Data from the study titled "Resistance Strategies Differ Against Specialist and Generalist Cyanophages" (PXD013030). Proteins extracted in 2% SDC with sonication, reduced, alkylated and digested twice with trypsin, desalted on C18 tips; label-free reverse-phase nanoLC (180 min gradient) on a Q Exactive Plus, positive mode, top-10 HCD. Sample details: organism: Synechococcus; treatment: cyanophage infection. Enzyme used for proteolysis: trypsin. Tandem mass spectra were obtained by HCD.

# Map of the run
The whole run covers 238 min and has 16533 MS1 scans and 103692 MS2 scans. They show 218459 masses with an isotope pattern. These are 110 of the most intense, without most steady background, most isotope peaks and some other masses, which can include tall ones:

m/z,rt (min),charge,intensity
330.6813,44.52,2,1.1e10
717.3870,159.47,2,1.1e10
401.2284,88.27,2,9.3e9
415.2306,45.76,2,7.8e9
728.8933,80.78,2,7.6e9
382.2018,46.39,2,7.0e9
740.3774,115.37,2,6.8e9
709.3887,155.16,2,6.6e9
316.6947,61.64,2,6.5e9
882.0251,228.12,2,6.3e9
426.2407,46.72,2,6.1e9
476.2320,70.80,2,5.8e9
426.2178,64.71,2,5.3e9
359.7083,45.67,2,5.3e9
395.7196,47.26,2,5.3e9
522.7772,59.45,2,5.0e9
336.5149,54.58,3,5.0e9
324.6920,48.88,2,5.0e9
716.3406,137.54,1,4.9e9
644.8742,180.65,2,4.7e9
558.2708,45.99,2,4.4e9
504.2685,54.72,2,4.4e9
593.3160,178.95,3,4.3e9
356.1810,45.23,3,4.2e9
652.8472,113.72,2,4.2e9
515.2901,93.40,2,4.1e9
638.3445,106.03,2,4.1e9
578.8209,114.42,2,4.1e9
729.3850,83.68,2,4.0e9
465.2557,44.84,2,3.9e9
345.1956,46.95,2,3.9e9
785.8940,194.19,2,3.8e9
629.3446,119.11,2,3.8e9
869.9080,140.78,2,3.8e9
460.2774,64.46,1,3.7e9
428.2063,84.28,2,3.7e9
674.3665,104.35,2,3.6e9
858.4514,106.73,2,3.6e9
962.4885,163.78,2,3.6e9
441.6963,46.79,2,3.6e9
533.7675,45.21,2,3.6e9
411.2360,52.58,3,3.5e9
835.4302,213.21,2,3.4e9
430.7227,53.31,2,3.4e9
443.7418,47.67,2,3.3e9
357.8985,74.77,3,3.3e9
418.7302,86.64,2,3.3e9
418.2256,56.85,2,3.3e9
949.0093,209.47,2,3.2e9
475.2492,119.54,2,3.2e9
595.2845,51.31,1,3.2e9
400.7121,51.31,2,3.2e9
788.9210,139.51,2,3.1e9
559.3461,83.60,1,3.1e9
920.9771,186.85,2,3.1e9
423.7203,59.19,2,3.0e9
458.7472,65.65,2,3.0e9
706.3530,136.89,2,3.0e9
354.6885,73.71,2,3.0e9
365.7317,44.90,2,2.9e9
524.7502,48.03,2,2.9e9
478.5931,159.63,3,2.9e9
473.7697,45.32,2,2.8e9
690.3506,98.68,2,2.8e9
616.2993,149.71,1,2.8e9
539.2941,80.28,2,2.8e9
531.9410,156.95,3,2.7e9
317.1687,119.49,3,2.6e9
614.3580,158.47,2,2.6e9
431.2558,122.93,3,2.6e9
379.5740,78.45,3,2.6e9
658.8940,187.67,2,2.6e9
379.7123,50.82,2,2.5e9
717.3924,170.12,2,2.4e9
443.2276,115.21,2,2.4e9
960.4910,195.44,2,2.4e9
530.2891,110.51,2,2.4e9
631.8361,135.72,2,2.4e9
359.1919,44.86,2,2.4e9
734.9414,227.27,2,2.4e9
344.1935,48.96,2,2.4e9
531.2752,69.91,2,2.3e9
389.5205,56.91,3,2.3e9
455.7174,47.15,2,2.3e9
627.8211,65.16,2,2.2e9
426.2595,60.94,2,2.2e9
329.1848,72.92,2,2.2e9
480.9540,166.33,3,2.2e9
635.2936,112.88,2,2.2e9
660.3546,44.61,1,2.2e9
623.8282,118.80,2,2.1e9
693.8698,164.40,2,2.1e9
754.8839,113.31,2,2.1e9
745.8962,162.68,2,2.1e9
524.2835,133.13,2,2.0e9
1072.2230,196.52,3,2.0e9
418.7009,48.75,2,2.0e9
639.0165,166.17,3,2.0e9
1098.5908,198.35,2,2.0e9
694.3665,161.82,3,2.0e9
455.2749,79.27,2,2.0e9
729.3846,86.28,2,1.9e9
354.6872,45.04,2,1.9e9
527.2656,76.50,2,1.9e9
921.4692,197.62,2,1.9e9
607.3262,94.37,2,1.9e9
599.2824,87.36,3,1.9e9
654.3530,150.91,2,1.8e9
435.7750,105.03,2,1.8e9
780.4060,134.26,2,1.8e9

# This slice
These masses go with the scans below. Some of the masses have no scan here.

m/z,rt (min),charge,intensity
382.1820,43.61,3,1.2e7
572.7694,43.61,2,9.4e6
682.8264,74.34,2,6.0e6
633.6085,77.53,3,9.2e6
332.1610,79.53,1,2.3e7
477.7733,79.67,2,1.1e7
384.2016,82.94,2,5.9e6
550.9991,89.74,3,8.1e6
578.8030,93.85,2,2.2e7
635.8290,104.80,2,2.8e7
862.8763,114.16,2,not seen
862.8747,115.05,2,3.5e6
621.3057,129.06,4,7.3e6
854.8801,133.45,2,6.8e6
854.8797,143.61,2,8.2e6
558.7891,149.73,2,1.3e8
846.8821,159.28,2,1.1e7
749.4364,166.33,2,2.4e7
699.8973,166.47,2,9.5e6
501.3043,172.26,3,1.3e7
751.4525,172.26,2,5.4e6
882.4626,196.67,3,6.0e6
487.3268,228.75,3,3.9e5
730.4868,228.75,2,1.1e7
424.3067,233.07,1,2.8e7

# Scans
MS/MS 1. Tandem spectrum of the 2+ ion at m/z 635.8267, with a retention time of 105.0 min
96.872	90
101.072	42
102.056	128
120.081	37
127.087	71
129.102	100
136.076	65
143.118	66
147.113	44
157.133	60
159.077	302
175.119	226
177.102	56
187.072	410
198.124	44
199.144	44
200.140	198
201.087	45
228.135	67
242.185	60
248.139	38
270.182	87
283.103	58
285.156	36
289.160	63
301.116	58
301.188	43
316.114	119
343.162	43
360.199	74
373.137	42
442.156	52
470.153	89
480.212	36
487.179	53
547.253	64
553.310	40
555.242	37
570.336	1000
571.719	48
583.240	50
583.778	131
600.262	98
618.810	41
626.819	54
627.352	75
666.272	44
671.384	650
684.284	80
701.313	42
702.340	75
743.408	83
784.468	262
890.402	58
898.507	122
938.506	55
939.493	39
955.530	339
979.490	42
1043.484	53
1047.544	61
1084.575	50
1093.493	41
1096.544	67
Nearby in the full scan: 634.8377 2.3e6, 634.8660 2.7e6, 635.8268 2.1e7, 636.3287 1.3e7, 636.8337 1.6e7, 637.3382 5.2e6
Fragment matches: E immonium (102.06), a2 (159.08), y1 (175.12), b2 (187.07), int NL-CO (200.14), int AE (201.09), int NL (228.14), int EGN-H2O (283.10), int GNL (285.16), y2 (289.16), int EGN (301.12), b3 (316.11), y3 (360.20), b4 (373.14), b5-NH3 (470.15), b5 (487.18), y5-NH3 (553.31), y5 (570.34), b6-NH3 (583.24), b6 (600.26), precursor-H2O(2+) (626.82), y6 (671.38), b7-NH3 (684.28), b7 (701.31), y7 (784.47), y8 (898.51), y9-NH3 (938.51), y9 (955.53), y10 (1084.58)
Suggested sequence: DAEGNLTPLANR 0.99

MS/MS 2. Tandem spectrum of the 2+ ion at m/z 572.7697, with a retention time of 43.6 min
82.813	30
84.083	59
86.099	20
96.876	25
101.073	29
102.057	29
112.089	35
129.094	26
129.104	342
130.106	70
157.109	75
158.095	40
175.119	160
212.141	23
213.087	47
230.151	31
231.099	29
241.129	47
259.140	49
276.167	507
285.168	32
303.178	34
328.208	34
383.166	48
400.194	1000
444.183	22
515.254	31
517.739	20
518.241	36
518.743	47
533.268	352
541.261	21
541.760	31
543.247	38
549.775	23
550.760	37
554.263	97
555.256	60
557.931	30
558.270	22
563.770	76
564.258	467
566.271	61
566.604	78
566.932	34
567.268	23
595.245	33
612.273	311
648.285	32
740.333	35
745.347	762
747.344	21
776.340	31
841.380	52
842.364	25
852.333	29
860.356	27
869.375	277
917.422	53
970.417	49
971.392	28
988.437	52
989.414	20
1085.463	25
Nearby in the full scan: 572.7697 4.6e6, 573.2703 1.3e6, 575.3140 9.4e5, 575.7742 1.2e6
Fragment matches: y1-H2O (157.11), y1-NH3 (158.10), y1 (175.12), int DP (213.09), int ET (231.10), y2-NH3 (259.14), y2 (276.17), b2 (285.17), b3-NH3 (383.17), b3 (400.19), y4-H2O (515.25), y4 (533.27), precursor-H2O(2+) (563.77), precursor-NH3(2+) (564.26), b5-NH3 (595.25), b5 (612.27), b6 (740.33), y6 (745.35), a7 (841.38), y7-H2O (842.36), b7 (869.38), b8 (970.42), y8 (988.44)
Suggested sequence: RQDPDQETR 0.99

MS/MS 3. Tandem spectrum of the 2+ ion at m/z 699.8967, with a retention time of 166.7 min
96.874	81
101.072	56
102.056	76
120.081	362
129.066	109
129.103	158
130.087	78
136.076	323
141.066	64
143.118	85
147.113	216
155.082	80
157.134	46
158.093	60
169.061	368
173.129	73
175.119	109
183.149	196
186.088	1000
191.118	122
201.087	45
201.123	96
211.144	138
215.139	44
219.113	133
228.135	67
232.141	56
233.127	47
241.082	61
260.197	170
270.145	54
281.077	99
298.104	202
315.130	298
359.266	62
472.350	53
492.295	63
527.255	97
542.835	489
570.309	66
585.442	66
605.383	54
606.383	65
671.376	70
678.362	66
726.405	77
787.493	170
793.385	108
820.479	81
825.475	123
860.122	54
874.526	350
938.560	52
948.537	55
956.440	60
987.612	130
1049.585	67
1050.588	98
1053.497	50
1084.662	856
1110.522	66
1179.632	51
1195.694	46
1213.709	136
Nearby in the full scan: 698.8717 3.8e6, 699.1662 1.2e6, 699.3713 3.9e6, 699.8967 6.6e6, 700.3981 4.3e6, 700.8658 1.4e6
Fragment matches: Q immonium (101.07), E immonium (102.06), y1-H2O (129.10), y1-NH3 (130.09), y1 (147.11), a2 (158.09), b2-NH3 (169.06), int LS-CO (173.13), int PL-CO (183.15), b2 (186.09), int LS (201.12), int PL (211.14), y2 (260.20), b3-NH3 (298.10), b3 (315.13), y3 (359.27), y4 (472.35), y10(2+) (542.84), y7 (787.49), y8 (874.53), y9 (987.61), y10 (1084.66), y11-H2O (1195.69), y11 (1213.71)
Suggested sequence: GQEPLSSDLLVIK 0.99

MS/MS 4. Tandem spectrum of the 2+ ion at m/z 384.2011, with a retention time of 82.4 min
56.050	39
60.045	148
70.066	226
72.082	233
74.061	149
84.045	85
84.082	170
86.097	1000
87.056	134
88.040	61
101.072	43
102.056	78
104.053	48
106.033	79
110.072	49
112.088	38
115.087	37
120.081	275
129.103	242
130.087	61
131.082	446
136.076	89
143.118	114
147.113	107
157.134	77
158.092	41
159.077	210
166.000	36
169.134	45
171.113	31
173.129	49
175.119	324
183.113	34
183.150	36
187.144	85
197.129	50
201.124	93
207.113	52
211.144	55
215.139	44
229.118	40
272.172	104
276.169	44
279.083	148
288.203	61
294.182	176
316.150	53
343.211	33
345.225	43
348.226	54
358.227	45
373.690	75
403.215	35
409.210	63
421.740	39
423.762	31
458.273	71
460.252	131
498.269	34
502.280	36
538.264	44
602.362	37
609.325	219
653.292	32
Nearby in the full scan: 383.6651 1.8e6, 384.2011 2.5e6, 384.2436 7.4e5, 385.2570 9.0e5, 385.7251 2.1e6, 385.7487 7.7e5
Fragment matches: a1 (60.05), K-NH3 immonium (84.08), L/I immonium (86.10), D immonium (88.04), F immonium (120.08), y1-H2O (129.10), y1-NH3 (130.09), a2 (131.08), y1 (147.11), b2 (159.08), y2-H2O (276.17), y2 (294.18), int SLD (316.15), y3 (409.21), y5 (609.33)
Suggested sequence: SASLDFK 0.85; other 0.15

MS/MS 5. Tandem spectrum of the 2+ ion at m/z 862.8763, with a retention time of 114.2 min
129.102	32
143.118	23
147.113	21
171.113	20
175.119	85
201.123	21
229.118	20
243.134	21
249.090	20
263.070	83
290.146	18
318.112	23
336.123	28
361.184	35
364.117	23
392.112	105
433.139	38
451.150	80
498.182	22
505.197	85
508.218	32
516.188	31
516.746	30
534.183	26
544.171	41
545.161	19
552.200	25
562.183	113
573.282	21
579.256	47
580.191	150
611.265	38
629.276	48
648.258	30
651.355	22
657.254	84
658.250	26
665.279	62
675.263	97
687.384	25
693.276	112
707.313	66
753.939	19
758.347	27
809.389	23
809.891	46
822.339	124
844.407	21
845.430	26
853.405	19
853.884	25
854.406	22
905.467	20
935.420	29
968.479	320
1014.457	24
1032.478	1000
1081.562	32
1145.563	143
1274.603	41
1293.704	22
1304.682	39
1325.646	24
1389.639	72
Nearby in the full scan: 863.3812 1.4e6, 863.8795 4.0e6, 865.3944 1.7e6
Fragment matches: y1 (175.12), int ID-CO (201.12), int ID (229.12), int EL (243.13), int TM[Oxidation] (249.09), int M[Oxidation]D (263.07), y2 (290.15), b3-H2O (318.11), b3 (336.12), y3 (361.18), int TM[Oxidation]D (364.12), int M[Oxidation]DE (392.11), b4-H2O (433.14), b4 (451.15), int M[Oxidation]DEL (505.20), y4 (508.22), y9(2+) (516.75), a5 (552.20), b5-H2O (562.18), y10(2+) (573.28), y5 (579.26), b5 (580.19), b6-CH4SO (629.28), a6 (665.28), b6-H2O (675.26), b6 (693.28), y6 (707.31), y7-CH4SO (758.35), y7 (822.34), y8 (935.42), y9-CH4SO (968.48), y9 (1032.48), y10-CH4SO (1081.56), y10 (1145.56), y11 (1274.60), y12 (1389.64)
Suggested sequence: STM[Oxidation]DELPIDQAM[Oxidation]ADR 0.99

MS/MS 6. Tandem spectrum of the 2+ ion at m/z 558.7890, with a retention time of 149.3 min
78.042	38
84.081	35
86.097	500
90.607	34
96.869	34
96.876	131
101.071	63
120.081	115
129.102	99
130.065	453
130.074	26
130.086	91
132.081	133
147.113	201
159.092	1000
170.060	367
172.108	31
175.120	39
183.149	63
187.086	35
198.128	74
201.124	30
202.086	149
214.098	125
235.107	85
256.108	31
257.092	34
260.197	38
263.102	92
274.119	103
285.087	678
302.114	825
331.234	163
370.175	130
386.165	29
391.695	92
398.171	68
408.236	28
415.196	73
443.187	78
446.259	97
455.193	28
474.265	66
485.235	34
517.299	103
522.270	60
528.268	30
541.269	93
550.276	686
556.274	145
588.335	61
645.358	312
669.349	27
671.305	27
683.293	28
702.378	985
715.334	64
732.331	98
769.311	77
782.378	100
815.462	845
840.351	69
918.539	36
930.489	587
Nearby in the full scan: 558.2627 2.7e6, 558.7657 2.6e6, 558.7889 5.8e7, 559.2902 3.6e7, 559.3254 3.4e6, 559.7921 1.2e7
Fragment matches: K-NH3 immonium (84.08), L/I immonium (86.10), y1-H2O (129.10), y1-NH3 (130.09), y1 (147.11), W immonium (159.09), y2 (260.20), a2 (274.12), b2 (302.11), y3 (331.23), y9(2+) (408.24), b3 (415.20), y4 (446.26), y5 (517.30), precursor-NH3(2+) (550.28), y6 (588.34), y7 (645.36), y8 (702.38), y9 (815.46), y10 (930.49)
Suggested sequence: WDLGGAADAIK 0.99

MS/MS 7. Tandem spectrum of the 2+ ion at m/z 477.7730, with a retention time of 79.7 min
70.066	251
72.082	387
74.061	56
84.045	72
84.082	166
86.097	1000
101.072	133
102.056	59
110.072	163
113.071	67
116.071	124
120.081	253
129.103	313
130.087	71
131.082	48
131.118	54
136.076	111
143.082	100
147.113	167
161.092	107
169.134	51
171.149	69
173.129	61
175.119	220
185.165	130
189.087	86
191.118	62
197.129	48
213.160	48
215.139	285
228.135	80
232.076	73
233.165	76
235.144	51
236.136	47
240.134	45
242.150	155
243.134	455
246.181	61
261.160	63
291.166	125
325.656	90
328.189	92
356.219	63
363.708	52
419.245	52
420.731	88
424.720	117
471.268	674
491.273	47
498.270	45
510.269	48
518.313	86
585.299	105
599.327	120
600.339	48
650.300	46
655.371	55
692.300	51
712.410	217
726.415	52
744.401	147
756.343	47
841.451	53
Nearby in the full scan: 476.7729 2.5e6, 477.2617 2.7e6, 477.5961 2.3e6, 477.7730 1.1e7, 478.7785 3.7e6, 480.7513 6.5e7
Fragment matches: P immonium (70.07), E-H2O immonium (84.05), L/I immonium (86.10), Q immonium (101.07), E immonium (102.06), y1 (175.12), a2 (215.14), y5(2+) (236.14), int LQ (242.15), b2 (243.13), b3 (356.22), y5 (471.27), y6 (599.33), y7 (712.41), y8 (841.45)
Suggested sequence: LELQPAGAR 0.95

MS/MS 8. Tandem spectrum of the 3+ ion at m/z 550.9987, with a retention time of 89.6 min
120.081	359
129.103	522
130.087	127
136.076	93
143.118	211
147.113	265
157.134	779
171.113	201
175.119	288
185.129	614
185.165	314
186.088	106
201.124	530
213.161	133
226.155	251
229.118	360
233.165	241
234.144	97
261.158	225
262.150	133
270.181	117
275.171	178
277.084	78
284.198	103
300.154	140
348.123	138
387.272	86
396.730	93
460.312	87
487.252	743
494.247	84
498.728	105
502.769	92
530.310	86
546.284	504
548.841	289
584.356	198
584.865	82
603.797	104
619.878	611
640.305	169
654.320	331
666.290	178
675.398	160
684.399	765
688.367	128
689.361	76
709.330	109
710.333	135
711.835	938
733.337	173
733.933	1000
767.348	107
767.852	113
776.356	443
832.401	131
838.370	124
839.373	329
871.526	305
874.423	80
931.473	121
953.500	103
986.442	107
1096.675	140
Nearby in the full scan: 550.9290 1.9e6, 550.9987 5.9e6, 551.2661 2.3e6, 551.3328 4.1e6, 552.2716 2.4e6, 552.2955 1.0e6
Fragment matches: y1-H2O (129.10), y1-NH3 (130.09), y1 (147.11), a2 (157.13), b2 (185.13), y2 (234.14), b3 (284.20), int VEA (300.15), y10(2+) (548.84), y11(2+) (584.36), y12(2+) (619.88), y13-H2O(2+) (675.40), y13(2+) (684.40), y14(2+) (733.93), y8 (871.53), y10 (1096.68)
Suggested sequence: ALVEAAPKPIKEGISK 0.99

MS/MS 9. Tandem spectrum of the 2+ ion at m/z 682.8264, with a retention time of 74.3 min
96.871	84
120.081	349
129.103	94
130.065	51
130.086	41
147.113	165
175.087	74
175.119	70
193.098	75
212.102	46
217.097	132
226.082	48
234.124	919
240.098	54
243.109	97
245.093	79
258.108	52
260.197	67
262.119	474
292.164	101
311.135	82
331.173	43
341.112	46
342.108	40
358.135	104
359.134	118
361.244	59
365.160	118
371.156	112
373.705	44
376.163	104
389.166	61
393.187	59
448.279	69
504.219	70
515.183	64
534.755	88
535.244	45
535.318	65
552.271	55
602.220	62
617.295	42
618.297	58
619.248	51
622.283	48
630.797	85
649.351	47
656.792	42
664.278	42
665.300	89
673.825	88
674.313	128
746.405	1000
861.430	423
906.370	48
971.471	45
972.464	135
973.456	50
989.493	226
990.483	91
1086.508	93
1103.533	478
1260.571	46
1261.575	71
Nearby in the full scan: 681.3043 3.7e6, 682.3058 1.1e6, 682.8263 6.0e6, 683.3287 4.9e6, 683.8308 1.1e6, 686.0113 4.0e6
Fragment matches: F immonium (120.08), y1-H2O (129.10), y1-NH3 (130.09), y1 (147.11), int PN (212.10), a2 (234.12), int NQ (243.11), b2-NH3 (245.09), y2 (260.20), b2 (262.12), int NQD (358.14), b3-NH3 (359.13), y3 (361.24), y7(2+) (373.71), b3 (376.16), y4 (448.28), b4 (504.22), y10(2+) (552.27), b5-NH3 (602.22), y11-NH3(2+) (617.30), b5 (619.25), y6 (649.35), precursor-H2O(2+) (673.83), precursor-NH3(2+) (674.31), y7 (746.41), y8 (861.43), y9-H2O (971.47), y9-NH3 (972.46), y9 (989.49), y10-NH3 (1086.51), y10 (1103.53)
Suggested sequence: NFNQDPNSSTLK 0.99

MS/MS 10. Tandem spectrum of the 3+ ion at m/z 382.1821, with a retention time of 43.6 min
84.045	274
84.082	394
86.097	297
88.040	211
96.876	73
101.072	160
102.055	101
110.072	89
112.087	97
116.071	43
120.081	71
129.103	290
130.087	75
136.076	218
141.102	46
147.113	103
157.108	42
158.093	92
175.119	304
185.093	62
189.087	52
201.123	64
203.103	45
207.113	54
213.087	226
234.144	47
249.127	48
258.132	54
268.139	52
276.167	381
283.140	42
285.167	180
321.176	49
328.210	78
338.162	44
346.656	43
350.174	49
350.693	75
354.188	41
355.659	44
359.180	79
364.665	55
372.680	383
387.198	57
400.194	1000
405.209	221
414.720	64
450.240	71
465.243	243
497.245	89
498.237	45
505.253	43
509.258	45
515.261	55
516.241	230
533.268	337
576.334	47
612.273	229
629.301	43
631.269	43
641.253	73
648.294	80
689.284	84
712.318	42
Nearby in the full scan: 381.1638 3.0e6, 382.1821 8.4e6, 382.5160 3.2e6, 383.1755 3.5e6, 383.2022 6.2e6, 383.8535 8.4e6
Same neutral mass as scan 2, at another charge and at about the same time. Recurring here: that scan's b2, b3, b5, y1, y2 and y4.
Fragment matches: E-H2O immonium (84.05), D immonium (88.04), Q immonium (101.07), E immonium (102.06), R-NH3 immonium (112.09), y1-H2O (157.11), y1-NH3 (158.09), y1 (175.12), int DP-CO (185.09), int DP (213.09), b4(2+) (249.13), y4-H2O(2+) (258.13), b2-NH3 (268.14), y2 (276.17), b2 (285.17), y6-NH3(2+) (364.67), y3-H2O (387.20), b3 (400.19), y3 (405.21), b4 (497.25), y4-H2O (515.26), y4-NH3 (516.24), y4 (533.27), b5 (612.27), y5-NH3 (631.27), y5 (648.29)
Suggested sequence: RQDPDQETR 0.99

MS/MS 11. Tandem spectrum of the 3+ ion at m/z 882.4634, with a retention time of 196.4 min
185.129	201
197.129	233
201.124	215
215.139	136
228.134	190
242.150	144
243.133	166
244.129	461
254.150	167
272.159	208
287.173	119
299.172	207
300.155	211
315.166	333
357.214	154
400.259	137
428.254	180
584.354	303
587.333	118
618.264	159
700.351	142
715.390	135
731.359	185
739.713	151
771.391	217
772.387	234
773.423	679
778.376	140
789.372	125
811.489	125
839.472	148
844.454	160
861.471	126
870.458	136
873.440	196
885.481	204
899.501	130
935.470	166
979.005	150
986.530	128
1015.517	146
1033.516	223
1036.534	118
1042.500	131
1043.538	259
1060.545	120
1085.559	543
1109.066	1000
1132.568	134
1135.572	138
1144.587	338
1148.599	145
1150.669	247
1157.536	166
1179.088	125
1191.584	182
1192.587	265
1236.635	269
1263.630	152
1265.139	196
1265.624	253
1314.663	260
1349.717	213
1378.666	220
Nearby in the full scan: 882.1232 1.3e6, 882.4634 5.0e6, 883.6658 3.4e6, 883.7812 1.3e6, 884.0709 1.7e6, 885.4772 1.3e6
Fragment matches: b3 (244.13), int EAV (300.16), int GGSL (315.17), b4 (357.21), a5 (400.26), b5 (428.25), y5-H2O (584.35), y13(2+) (772.39), y18(2+) (979.01), y19(2+) (1060.55), y9 (1085.56), y20(2+) (1109.07), y21-H2O(2+) (1135.57), y21(2+) (1144.59), b23-NH3(2+) (1191.58)
Suggested sequence: SGVIAPYGGSLVDLMVPQEEREAVK selected as M+1 0.90

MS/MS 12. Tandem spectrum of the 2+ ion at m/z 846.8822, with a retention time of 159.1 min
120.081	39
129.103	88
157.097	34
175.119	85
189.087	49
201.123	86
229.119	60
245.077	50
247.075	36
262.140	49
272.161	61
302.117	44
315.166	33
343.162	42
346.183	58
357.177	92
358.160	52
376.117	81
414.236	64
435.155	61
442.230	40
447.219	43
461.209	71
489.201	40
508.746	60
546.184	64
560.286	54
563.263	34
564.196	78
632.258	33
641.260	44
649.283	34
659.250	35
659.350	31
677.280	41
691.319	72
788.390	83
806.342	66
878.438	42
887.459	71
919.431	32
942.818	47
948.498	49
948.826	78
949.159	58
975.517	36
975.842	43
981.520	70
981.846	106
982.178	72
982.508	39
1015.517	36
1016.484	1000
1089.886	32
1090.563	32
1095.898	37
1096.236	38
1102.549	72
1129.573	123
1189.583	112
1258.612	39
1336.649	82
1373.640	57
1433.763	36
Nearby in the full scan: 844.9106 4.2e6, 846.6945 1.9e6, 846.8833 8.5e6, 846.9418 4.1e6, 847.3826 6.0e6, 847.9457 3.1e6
Fragment matches: y1 (175.12), b2 (189.09), int ID-CO (201.12), int ID (229.12), int DE (245.08), int MD (247.08), b3-H2O (302.12), int IDQ (357.18), int DEL (358.16), int MDE (376.12), b4 (435.16), int MDEL (489.20), y9(2+) (508.75), b5-H2O (546.18), y5 (563.26), b5 (564.20), a6 (649.28), b6 (677.28), y6 (691.32), y7 (806.34), y8 (919.43), y9 (1016.48), y10 (1129.57), y11 (1258.61), y12 (1373.64)
Suggested sequence: STMDELPIDQAMADR 0.99

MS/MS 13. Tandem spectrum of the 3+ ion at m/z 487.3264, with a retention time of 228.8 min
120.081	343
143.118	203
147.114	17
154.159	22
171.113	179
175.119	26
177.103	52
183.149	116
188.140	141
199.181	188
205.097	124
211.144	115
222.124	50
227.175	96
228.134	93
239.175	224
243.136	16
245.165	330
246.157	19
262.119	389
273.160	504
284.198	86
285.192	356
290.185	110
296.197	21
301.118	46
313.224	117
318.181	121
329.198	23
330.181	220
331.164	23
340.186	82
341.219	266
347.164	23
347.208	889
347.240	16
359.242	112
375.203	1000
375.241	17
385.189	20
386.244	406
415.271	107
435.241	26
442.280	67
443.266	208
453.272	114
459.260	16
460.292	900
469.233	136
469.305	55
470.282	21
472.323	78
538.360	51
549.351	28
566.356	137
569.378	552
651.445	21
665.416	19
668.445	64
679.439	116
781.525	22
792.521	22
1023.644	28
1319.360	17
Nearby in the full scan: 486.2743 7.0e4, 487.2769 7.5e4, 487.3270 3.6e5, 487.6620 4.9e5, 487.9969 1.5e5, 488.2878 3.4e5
Fragment matches: y1 (175.12), a2 (199.18), b2 (227.18), y2 (246.16), y5(2+) (285.19), y3 (359.24), y4 (472.32), a5 (538.36), b5 (566.36), y5 (569.38), a6 (651.45), y6 (668.45), b6 (679.44), y7 (781.53), b7 (792.52), y9 (1023.64)
Suggested sequence: LLPLELLVPLIAR 0.99

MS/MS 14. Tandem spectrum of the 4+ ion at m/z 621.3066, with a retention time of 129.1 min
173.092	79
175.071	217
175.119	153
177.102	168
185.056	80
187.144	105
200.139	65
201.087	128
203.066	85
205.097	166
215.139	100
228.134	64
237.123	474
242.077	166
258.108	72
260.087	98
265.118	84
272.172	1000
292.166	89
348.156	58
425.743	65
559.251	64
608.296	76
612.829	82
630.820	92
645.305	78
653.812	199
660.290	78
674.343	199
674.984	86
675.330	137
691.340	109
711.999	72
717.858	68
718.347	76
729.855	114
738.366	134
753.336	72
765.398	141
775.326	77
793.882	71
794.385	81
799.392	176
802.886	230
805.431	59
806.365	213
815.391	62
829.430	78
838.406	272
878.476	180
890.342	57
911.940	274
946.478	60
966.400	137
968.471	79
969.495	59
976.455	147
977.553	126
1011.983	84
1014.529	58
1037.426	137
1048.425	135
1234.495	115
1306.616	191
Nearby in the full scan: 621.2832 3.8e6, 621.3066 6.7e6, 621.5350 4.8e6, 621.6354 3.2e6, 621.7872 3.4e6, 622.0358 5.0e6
Fragment matches: y1 (175.12), a2 (187.14), b2 (215.14), y2 (272.17), y12(2+) (660.29), b6-NH3 (691.34), y19(3+) (718.35), y13(2+) (753.34), b7 (765.40), b8 (878.48)
Suggested sequence: ITDLHQGIVWGTN[Deamidated]TDATDRDPR 0.75; other 0.25

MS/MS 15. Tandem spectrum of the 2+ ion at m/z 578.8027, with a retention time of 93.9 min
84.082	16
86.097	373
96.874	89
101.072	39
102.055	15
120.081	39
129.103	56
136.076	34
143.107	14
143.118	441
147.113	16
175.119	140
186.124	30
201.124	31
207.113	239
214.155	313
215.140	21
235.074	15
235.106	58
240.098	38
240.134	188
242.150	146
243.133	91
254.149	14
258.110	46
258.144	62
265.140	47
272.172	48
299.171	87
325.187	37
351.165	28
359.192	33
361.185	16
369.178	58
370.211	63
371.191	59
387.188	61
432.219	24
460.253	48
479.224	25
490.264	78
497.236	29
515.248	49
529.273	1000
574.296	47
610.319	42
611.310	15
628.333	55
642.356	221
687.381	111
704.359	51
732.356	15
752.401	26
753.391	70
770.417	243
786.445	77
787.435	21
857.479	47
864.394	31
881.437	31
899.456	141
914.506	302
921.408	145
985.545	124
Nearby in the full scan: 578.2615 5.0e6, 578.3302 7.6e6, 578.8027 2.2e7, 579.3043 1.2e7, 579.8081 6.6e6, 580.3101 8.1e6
Fragment matches: L/I immonium (86.10), Q immonium (101.07), E immonium (102.06), y1 (175.12), int SL (201.12), int QI-CO (214.16), int LE-CO (215.14), int EQ-H2O (240.10), b3-H2O (240.13), int QI (242.15), int LE (243.13), int EQ (258.11), b3 (258.14), y5(2+) (265.14), a4 (359.19), y3 (361.19), b4-H2O (369.18), int LEQ (371.19), b4 (387.19), y4 (432.22), b5-H2O (497.24), b5 (515.25), y5 (529.27), b6-H2O (610.32), b6-NH3 (611.31), b6 (628.33), y6 (642.36), y7-H2O (752.40), y7-NH3 (753.39), y7 (770.42), y8-H2O (881.44), y8 (899.46)
Suggested sequence: GSLEQIPAADR 0.99

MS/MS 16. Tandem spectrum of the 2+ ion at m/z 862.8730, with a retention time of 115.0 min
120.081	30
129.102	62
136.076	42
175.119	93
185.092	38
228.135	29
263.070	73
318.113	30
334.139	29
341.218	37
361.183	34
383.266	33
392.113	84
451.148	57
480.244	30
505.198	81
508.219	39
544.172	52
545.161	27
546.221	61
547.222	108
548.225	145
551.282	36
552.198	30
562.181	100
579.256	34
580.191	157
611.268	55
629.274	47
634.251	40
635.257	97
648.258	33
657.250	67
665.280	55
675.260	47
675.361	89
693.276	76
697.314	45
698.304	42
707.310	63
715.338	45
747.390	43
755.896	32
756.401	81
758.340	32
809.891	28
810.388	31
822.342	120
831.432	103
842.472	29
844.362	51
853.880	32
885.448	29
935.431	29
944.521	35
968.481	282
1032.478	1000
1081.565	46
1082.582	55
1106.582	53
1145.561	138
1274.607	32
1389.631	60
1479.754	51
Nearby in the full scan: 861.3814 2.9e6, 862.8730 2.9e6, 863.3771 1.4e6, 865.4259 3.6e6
The same precursor as scan 5. Shared peaks include scan 5's y5, y6, y7, y8, y9, y10, y11 and y12.
Fragment matches: y1 (175.12), int M[Oxidation]D (263.07), b3-H2O (318.11), y3 (361.18), int M[Oxidation]DE (392.11), b4 (451.15), int M[Oxidation]DEL (505.20), y4 (508.22), a5 (552.20), b5-H2O (562.18), y5 (579.26), b5 (580.19), b6-CH4SO (629.27), a6 (665.28), b6-H2O (675.26), b6 (693.28), y6 (707.31), y7-CH4SO (758.34), y7 (822.34), y8 (935.43), y9-CH4SO (968.48), y9 (1032.48), y10-CH4SO (1081.57), y10 (1145.56), y11 (1274.61), y12 (1389.63)
Suggested sequence: STM[Oxidation]DELPIDQAM[Oxidation]ADR 0.90

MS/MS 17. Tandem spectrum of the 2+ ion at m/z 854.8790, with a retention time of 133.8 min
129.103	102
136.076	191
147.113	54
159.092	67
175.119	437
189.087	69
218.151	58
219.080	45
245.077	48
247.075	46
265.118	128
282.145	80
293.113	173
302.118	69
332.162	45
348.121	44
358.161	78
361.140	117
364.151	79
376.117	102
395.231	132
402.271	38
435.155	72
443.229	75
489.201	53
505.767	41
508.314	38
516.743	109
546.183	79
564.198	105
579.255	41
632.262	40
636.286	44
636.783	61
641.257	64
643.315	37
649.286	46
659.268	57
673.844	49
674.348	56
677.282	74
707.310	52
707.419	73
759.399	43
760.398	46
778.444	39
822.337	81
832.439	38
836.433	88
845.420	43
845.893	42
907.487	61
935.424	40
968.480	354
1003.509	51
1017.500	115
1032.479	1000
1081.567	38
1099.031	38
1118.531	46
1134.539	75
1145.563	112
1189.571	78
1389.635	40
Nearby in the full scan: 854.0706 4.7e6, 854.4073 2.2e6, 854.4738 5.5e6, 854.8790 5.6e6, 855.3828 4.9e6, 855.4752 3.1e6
Against scan 16, this peptide measures about 15.99 Da lighter. Recurring here: that scan's y1, y5, y6, y7, y8, y9, y10 and y12. Shifted by that mass: scan 16's b4 to 435.16, b5 to 564.20, b6 to 677.28.
Fragment matches: y1 (175.12), b2 (189.09), int AM[Oxidation] (219.08), int DE (245.08), int MD (247.08), b3-H2O (302.12), int TMD (348.12), int DEL (358.16), int MDE (376.12), b4 (435.16), int MDEL (489.20), y9(2+) (516.74), b5-H2O (546.18), b5 (564.20), y5 (579.26), y6-CH4SO (643.32), a6 (649.29), b6-H2O (659.27), b6 (677.28), y6 (707.31), y7 (822.34), y8 (935.42), y9-CH4SO (968.48), y9 (1032.48), y10-CH4SO (1081.57), y10 (1145.56), y12 (1389.64)
Suggested sequence: STMDELPIDQAM[Oxidation]ADR 0.99
Looks chimeric with: YEAYGWHVQHVADGNTDVDAIAK [z=3] - y1 (147.11), y2 (218.15), b2 (293.11), b3 (364.15), y4 (402.27), y8 (832.44), y10 (1003.51), y11 (1118.53), y12 (1189.57)

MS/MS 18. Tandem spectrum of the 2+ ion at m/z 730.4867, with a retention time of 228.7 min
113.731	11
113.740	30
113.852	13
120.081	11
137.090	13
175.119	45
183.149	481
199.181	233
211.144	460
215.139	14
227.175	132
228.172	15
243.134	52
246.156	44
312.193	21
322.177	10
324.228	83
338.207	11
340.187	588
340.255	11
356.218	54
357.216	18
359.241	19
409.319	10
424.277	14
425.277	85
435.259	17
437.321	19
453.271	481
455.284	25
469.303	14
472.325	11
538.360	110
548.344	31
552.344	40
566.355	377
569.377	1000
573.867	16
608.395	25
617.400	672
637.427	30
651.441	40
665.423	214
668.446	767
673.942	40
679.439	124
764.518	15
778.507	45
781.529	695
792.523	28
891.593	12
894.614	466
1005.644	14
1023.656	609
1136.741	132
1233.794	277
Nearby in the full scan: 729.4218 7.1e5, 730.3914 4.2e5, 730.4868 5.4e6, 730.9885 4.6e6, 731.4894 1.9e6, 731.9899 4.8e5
Same neutral mass as scan 13, at another charge and at about the same time. Shared peaks include scan 13's y1, y2, y3, y4, y5, y6, y7 and y9.
Fragment matches: y1 (175.12), int LP-CO (183.15), a2 (199.18), int LP (211.14), int LE-CO (215.14), b2 (227.18), int LE (243.13), y2 (246.16), int PLE-H2O (322.18), b3 (324.23), int LEL-H2O (338.21), int PLE (340.19), int LEL (356.22), y3 (359.24), int LPLE (453.27), int ELLV (455.28), int LELL (469.30), y4 (472.33), a5 (538.36), b5-H2O (548.34), b5 (566.36), y5 (569.38), y11-H2O(2+) (608.40), y11(2+) (617.40), a6 (651.44), y12-NH3(2+) (665.42), y6 (668.45), y12(2+) (673.94), b6 (679.44), y7 (781.53), b7 (792.52), b8 (891.59), y8 (894.61), y9-H2O (1005.64), y9 (1023.66), y10 (1136.74), y11 (1233.79)
Suggested sequence: LLPLELLVPLIAR 0.99

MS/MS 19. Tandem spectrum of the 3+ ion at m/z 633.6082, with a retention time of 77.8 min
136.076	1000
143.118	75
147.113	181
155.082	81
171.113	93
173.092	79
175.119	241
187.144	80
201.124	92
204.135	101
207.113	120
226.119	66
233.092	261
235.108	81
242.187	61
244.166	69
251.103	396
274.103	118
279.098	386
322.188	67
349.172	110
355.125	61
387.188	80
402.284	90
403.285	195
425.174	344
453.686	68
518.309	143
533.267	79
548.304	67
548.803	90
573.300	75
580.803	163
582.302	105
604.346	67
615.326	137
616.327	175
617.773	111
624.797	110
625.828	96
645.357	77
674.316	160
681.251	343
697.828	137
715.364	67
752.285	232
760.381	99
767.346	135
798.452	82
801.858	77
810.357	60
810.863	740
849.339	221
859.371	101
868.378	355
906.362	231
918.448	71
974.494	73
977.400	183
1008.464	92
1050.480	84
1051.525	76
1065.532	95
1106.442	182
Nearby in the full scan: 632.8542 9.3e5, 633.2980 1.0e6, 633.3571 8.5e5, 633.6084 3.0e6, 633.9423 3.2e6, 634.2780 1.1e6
Fragment matches: Y immonium (136.08), y1 (147.11), int GP (155.08), int AGP (226.12), int LK (242.19), a2 (251.10), int SGE (274.10), b2 (279.10), y3 (349.17), int SGEL (387.19), y8(2+) (425.17), y9(2+) (453.69), y12(2+) (617.77), y13(2+) (674.32), y6 (681.25), y7 (752.29), y15(2+) (767.35), y16-H2O(2+) (801.86), y16(2+) (810.86), y8 (849.34), y17-H2O(2+) (859.37), y17(2+) (868.38), y9 (906.36), y10 (977.40), b10 (1050.48), y11 (1106.44)
Suggested sequence: YDSGELKEAGPAGC[Carbamidomethyl]DSDK 0.99

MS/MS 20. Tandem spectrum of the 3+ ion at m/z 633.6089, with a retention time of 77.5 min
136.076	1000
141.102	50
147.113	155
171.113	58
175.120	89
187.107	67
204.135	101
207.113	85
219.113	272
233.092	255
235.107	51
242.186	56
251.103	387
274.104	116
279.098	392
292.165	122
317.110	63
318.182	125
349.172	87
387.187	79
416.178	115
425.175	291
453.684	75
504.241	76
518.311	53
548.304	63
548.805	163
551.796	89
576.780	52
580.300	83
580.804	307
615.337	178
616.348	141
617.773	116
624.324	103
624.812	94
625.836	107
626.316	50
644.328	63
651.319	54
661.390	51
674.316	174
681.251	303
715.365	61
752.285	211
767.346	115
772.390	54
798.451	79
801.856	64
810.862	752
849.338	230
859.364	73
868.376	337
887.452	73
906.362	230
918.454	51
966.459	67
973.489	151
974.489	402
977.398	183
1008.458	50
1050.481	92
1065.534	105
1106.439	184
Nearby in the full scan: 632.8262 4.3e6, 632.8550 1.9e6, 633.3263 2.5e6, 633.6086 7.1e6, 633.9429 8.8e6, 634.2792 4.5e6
Same precursor as scan 19 and at about the same time. Shared peaks include scan 19's y9(2+), y10, y11, y12(2+), y13(2+), y15(2+), y16(2+) and y17(2+).
Fragment matches: Y immonium (136.08), y1 (147.11), int LK (242.19), a2 (251.10), int SGE (274.10), b2 (279.10), y3 (349.17), int SGEL (387.19), y8(2+) (425.18), y9(2+) (453.68), y12(2+) (617.77), y13(2+) (674.32), y6 (681.25), y7 (752.29), y15(2+) (767.35), y16-H2O(2+) (801.86), y16(2+) (810.86), y8 (849.34), y17-H2O(2+) (859.36), y17(2+) (868.38), y9 (906.36), y10 (977.40), b10 (1050.48), y11 (1106.44)
Suggested sequence: YDSGELKEAGPAGC[Carbamidomethyl]DSDK 0.99

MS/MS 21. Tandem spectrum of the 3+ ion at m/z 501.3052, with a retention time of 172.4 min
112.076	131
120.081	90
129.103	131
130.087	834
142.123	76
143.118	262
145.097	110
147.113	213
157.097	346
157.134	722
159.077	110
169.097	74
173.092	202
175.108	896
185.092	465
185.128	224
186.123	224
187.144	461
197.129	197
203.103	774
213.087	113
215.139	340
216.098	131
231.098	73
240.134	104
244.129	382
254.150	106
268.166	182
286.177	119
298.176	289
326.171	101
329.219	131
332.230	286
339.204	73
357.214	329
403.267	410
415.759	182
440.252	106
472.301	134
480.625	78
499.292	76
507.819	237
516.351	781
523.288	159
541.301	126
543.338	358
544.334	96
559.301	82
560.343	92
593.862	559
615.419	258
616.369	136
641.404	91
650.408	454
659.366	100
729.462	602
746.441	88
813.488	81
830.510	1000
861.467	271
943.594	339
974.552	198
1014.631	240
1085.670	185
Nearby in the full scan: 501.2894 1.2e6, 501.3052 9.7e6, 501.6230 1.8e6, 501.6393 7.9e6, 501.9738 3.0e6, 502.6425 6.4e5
Fragment matches: y1-H2O (129.10), y1-NH3 (130.09), int TA-CO (145.10), y1 (147.11), int AI-CO (157.13), int TA (173.09), a2 (175.11), b2-H2O (185.09), int AI (185.13), int TL-CO (187.14), int TL-H2O (197.13), b2 (203.10), int TL (215.14), int TN (216.10), int TAA (244.13), int LTA-H2O (268.17), int LTA (286.18), b3-H2O (298.18), y2 (332.23), int LTAA (357.21), y3 (403.27), y7(2+) (415.76), y8(2+) (472.30), y9(2+) (507.82), y4 (516.35), b6-H2O (541.30), y10(2+) (543.34), y11(2+) (593.86), y5 (615.42), y12-H2O(2+) (641.40), y12(2+) (650.41), y6 (729.46), y7-NH3 (813.49), y7 (830.51), y8 (943.59), y9 (1014.63), y10 (1085.67)
Suggested sequence: TTLTAAITNVLAK[Carbamidomethyl]K 0.90

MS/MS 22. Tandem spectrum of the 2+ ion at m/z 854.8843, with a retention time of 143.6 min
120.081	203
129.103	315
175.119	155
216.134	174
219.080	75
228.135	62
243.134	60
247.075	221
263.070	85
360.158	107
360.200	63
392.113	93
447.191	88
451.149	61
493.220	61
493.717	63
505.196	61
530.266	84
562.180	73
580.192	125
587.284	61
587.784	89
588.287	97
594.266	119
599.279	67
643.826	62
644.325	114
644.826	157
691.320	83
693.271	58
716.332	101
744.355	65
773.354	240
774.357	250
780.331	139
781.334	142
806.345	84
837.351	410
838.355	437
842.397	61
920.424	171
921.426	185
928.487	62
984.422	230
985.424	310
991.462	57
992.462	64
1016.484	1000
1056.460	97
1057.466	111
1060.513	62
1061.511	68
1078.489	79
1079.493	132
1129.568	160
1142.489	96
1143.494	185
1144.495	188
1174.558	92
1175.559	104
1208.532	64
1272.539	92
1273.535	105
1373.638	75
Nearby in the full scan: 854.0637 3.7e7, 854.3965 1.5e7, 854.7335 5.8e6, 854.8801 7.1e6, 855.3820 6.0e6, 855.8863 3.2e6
Relative to scan 16, this peptide measures about 15.98 Da lighter. Shared peaks include that scan's b4, b5, b6 and y1. Moved by the same mass: scan 16's y6 to 691.32, y9 to 1016.48, y10 to 1129.57, y12 to 1373.64.
Fragment matches: y1 (175.12), int M[Oxidation]DE (392.11), b4 (451.15), int M[Oxidation]DEL (505.20), b5-H2O (562.18), b5 (580.19), y6 (691.32), b6 (693.27), y7 (806.35), y9 (1016.48), y10 (1129.57), y12 (1373.64)
Suggested sequence: STM[Oxidation]DELPIDQAMADR 0.99

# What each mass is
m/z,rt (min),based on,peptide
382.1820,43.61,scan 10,RQDPDQETR
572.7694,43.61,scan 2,RQDPDQETR
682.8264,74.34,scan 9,NFNQDPNSSTLK
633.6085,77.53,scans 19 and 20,YDSGELKEAGPAGC[Carbamidomethyl]DSDK
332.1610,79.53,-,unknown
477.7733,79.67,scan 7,LELQPAGAR
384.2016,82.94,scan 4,SASLDFK
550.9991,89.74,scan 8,ALVEAAPKPIKEGISK
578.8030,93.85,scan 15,GSLEQIPAADR
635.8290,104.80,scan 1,DAEGNLTPLANR
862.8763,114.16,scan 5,STM[Oxidation]DELPIDQAM[Oxidation]ADR
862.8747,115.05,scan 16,STM[Oxidation]DELPIDQAM[Oxidation]ADR
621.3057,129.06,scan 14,ITDLHQGIVWGTN[Deamidated]TDATDRDPR (uncertain)
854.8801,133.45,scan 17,STMDELPIDQAM[Oxidation]ADR
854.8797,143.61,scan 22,STM[Oxidation]DELPIDQAMADR
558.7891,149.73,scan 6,WDLGGAADAIK
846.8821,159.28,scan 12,STMDELPIDQAMADR
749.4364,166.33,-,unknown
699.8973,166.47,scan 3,GQEPLSSDLLVIK
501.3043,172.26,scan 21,TTLTAAITNVLAK[Carbamidomethyl]K
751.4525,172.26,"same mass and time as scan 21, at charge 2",TTLTAAITNVLAK[Carbamidomethyl]K
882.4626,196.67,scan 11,SGVIAPYGGSLVDLMVPQEEREAVK selected as M+1
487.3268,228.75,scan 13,LLPLELLVPLIAR
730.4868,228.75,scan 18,LLPLELLVPLIAR
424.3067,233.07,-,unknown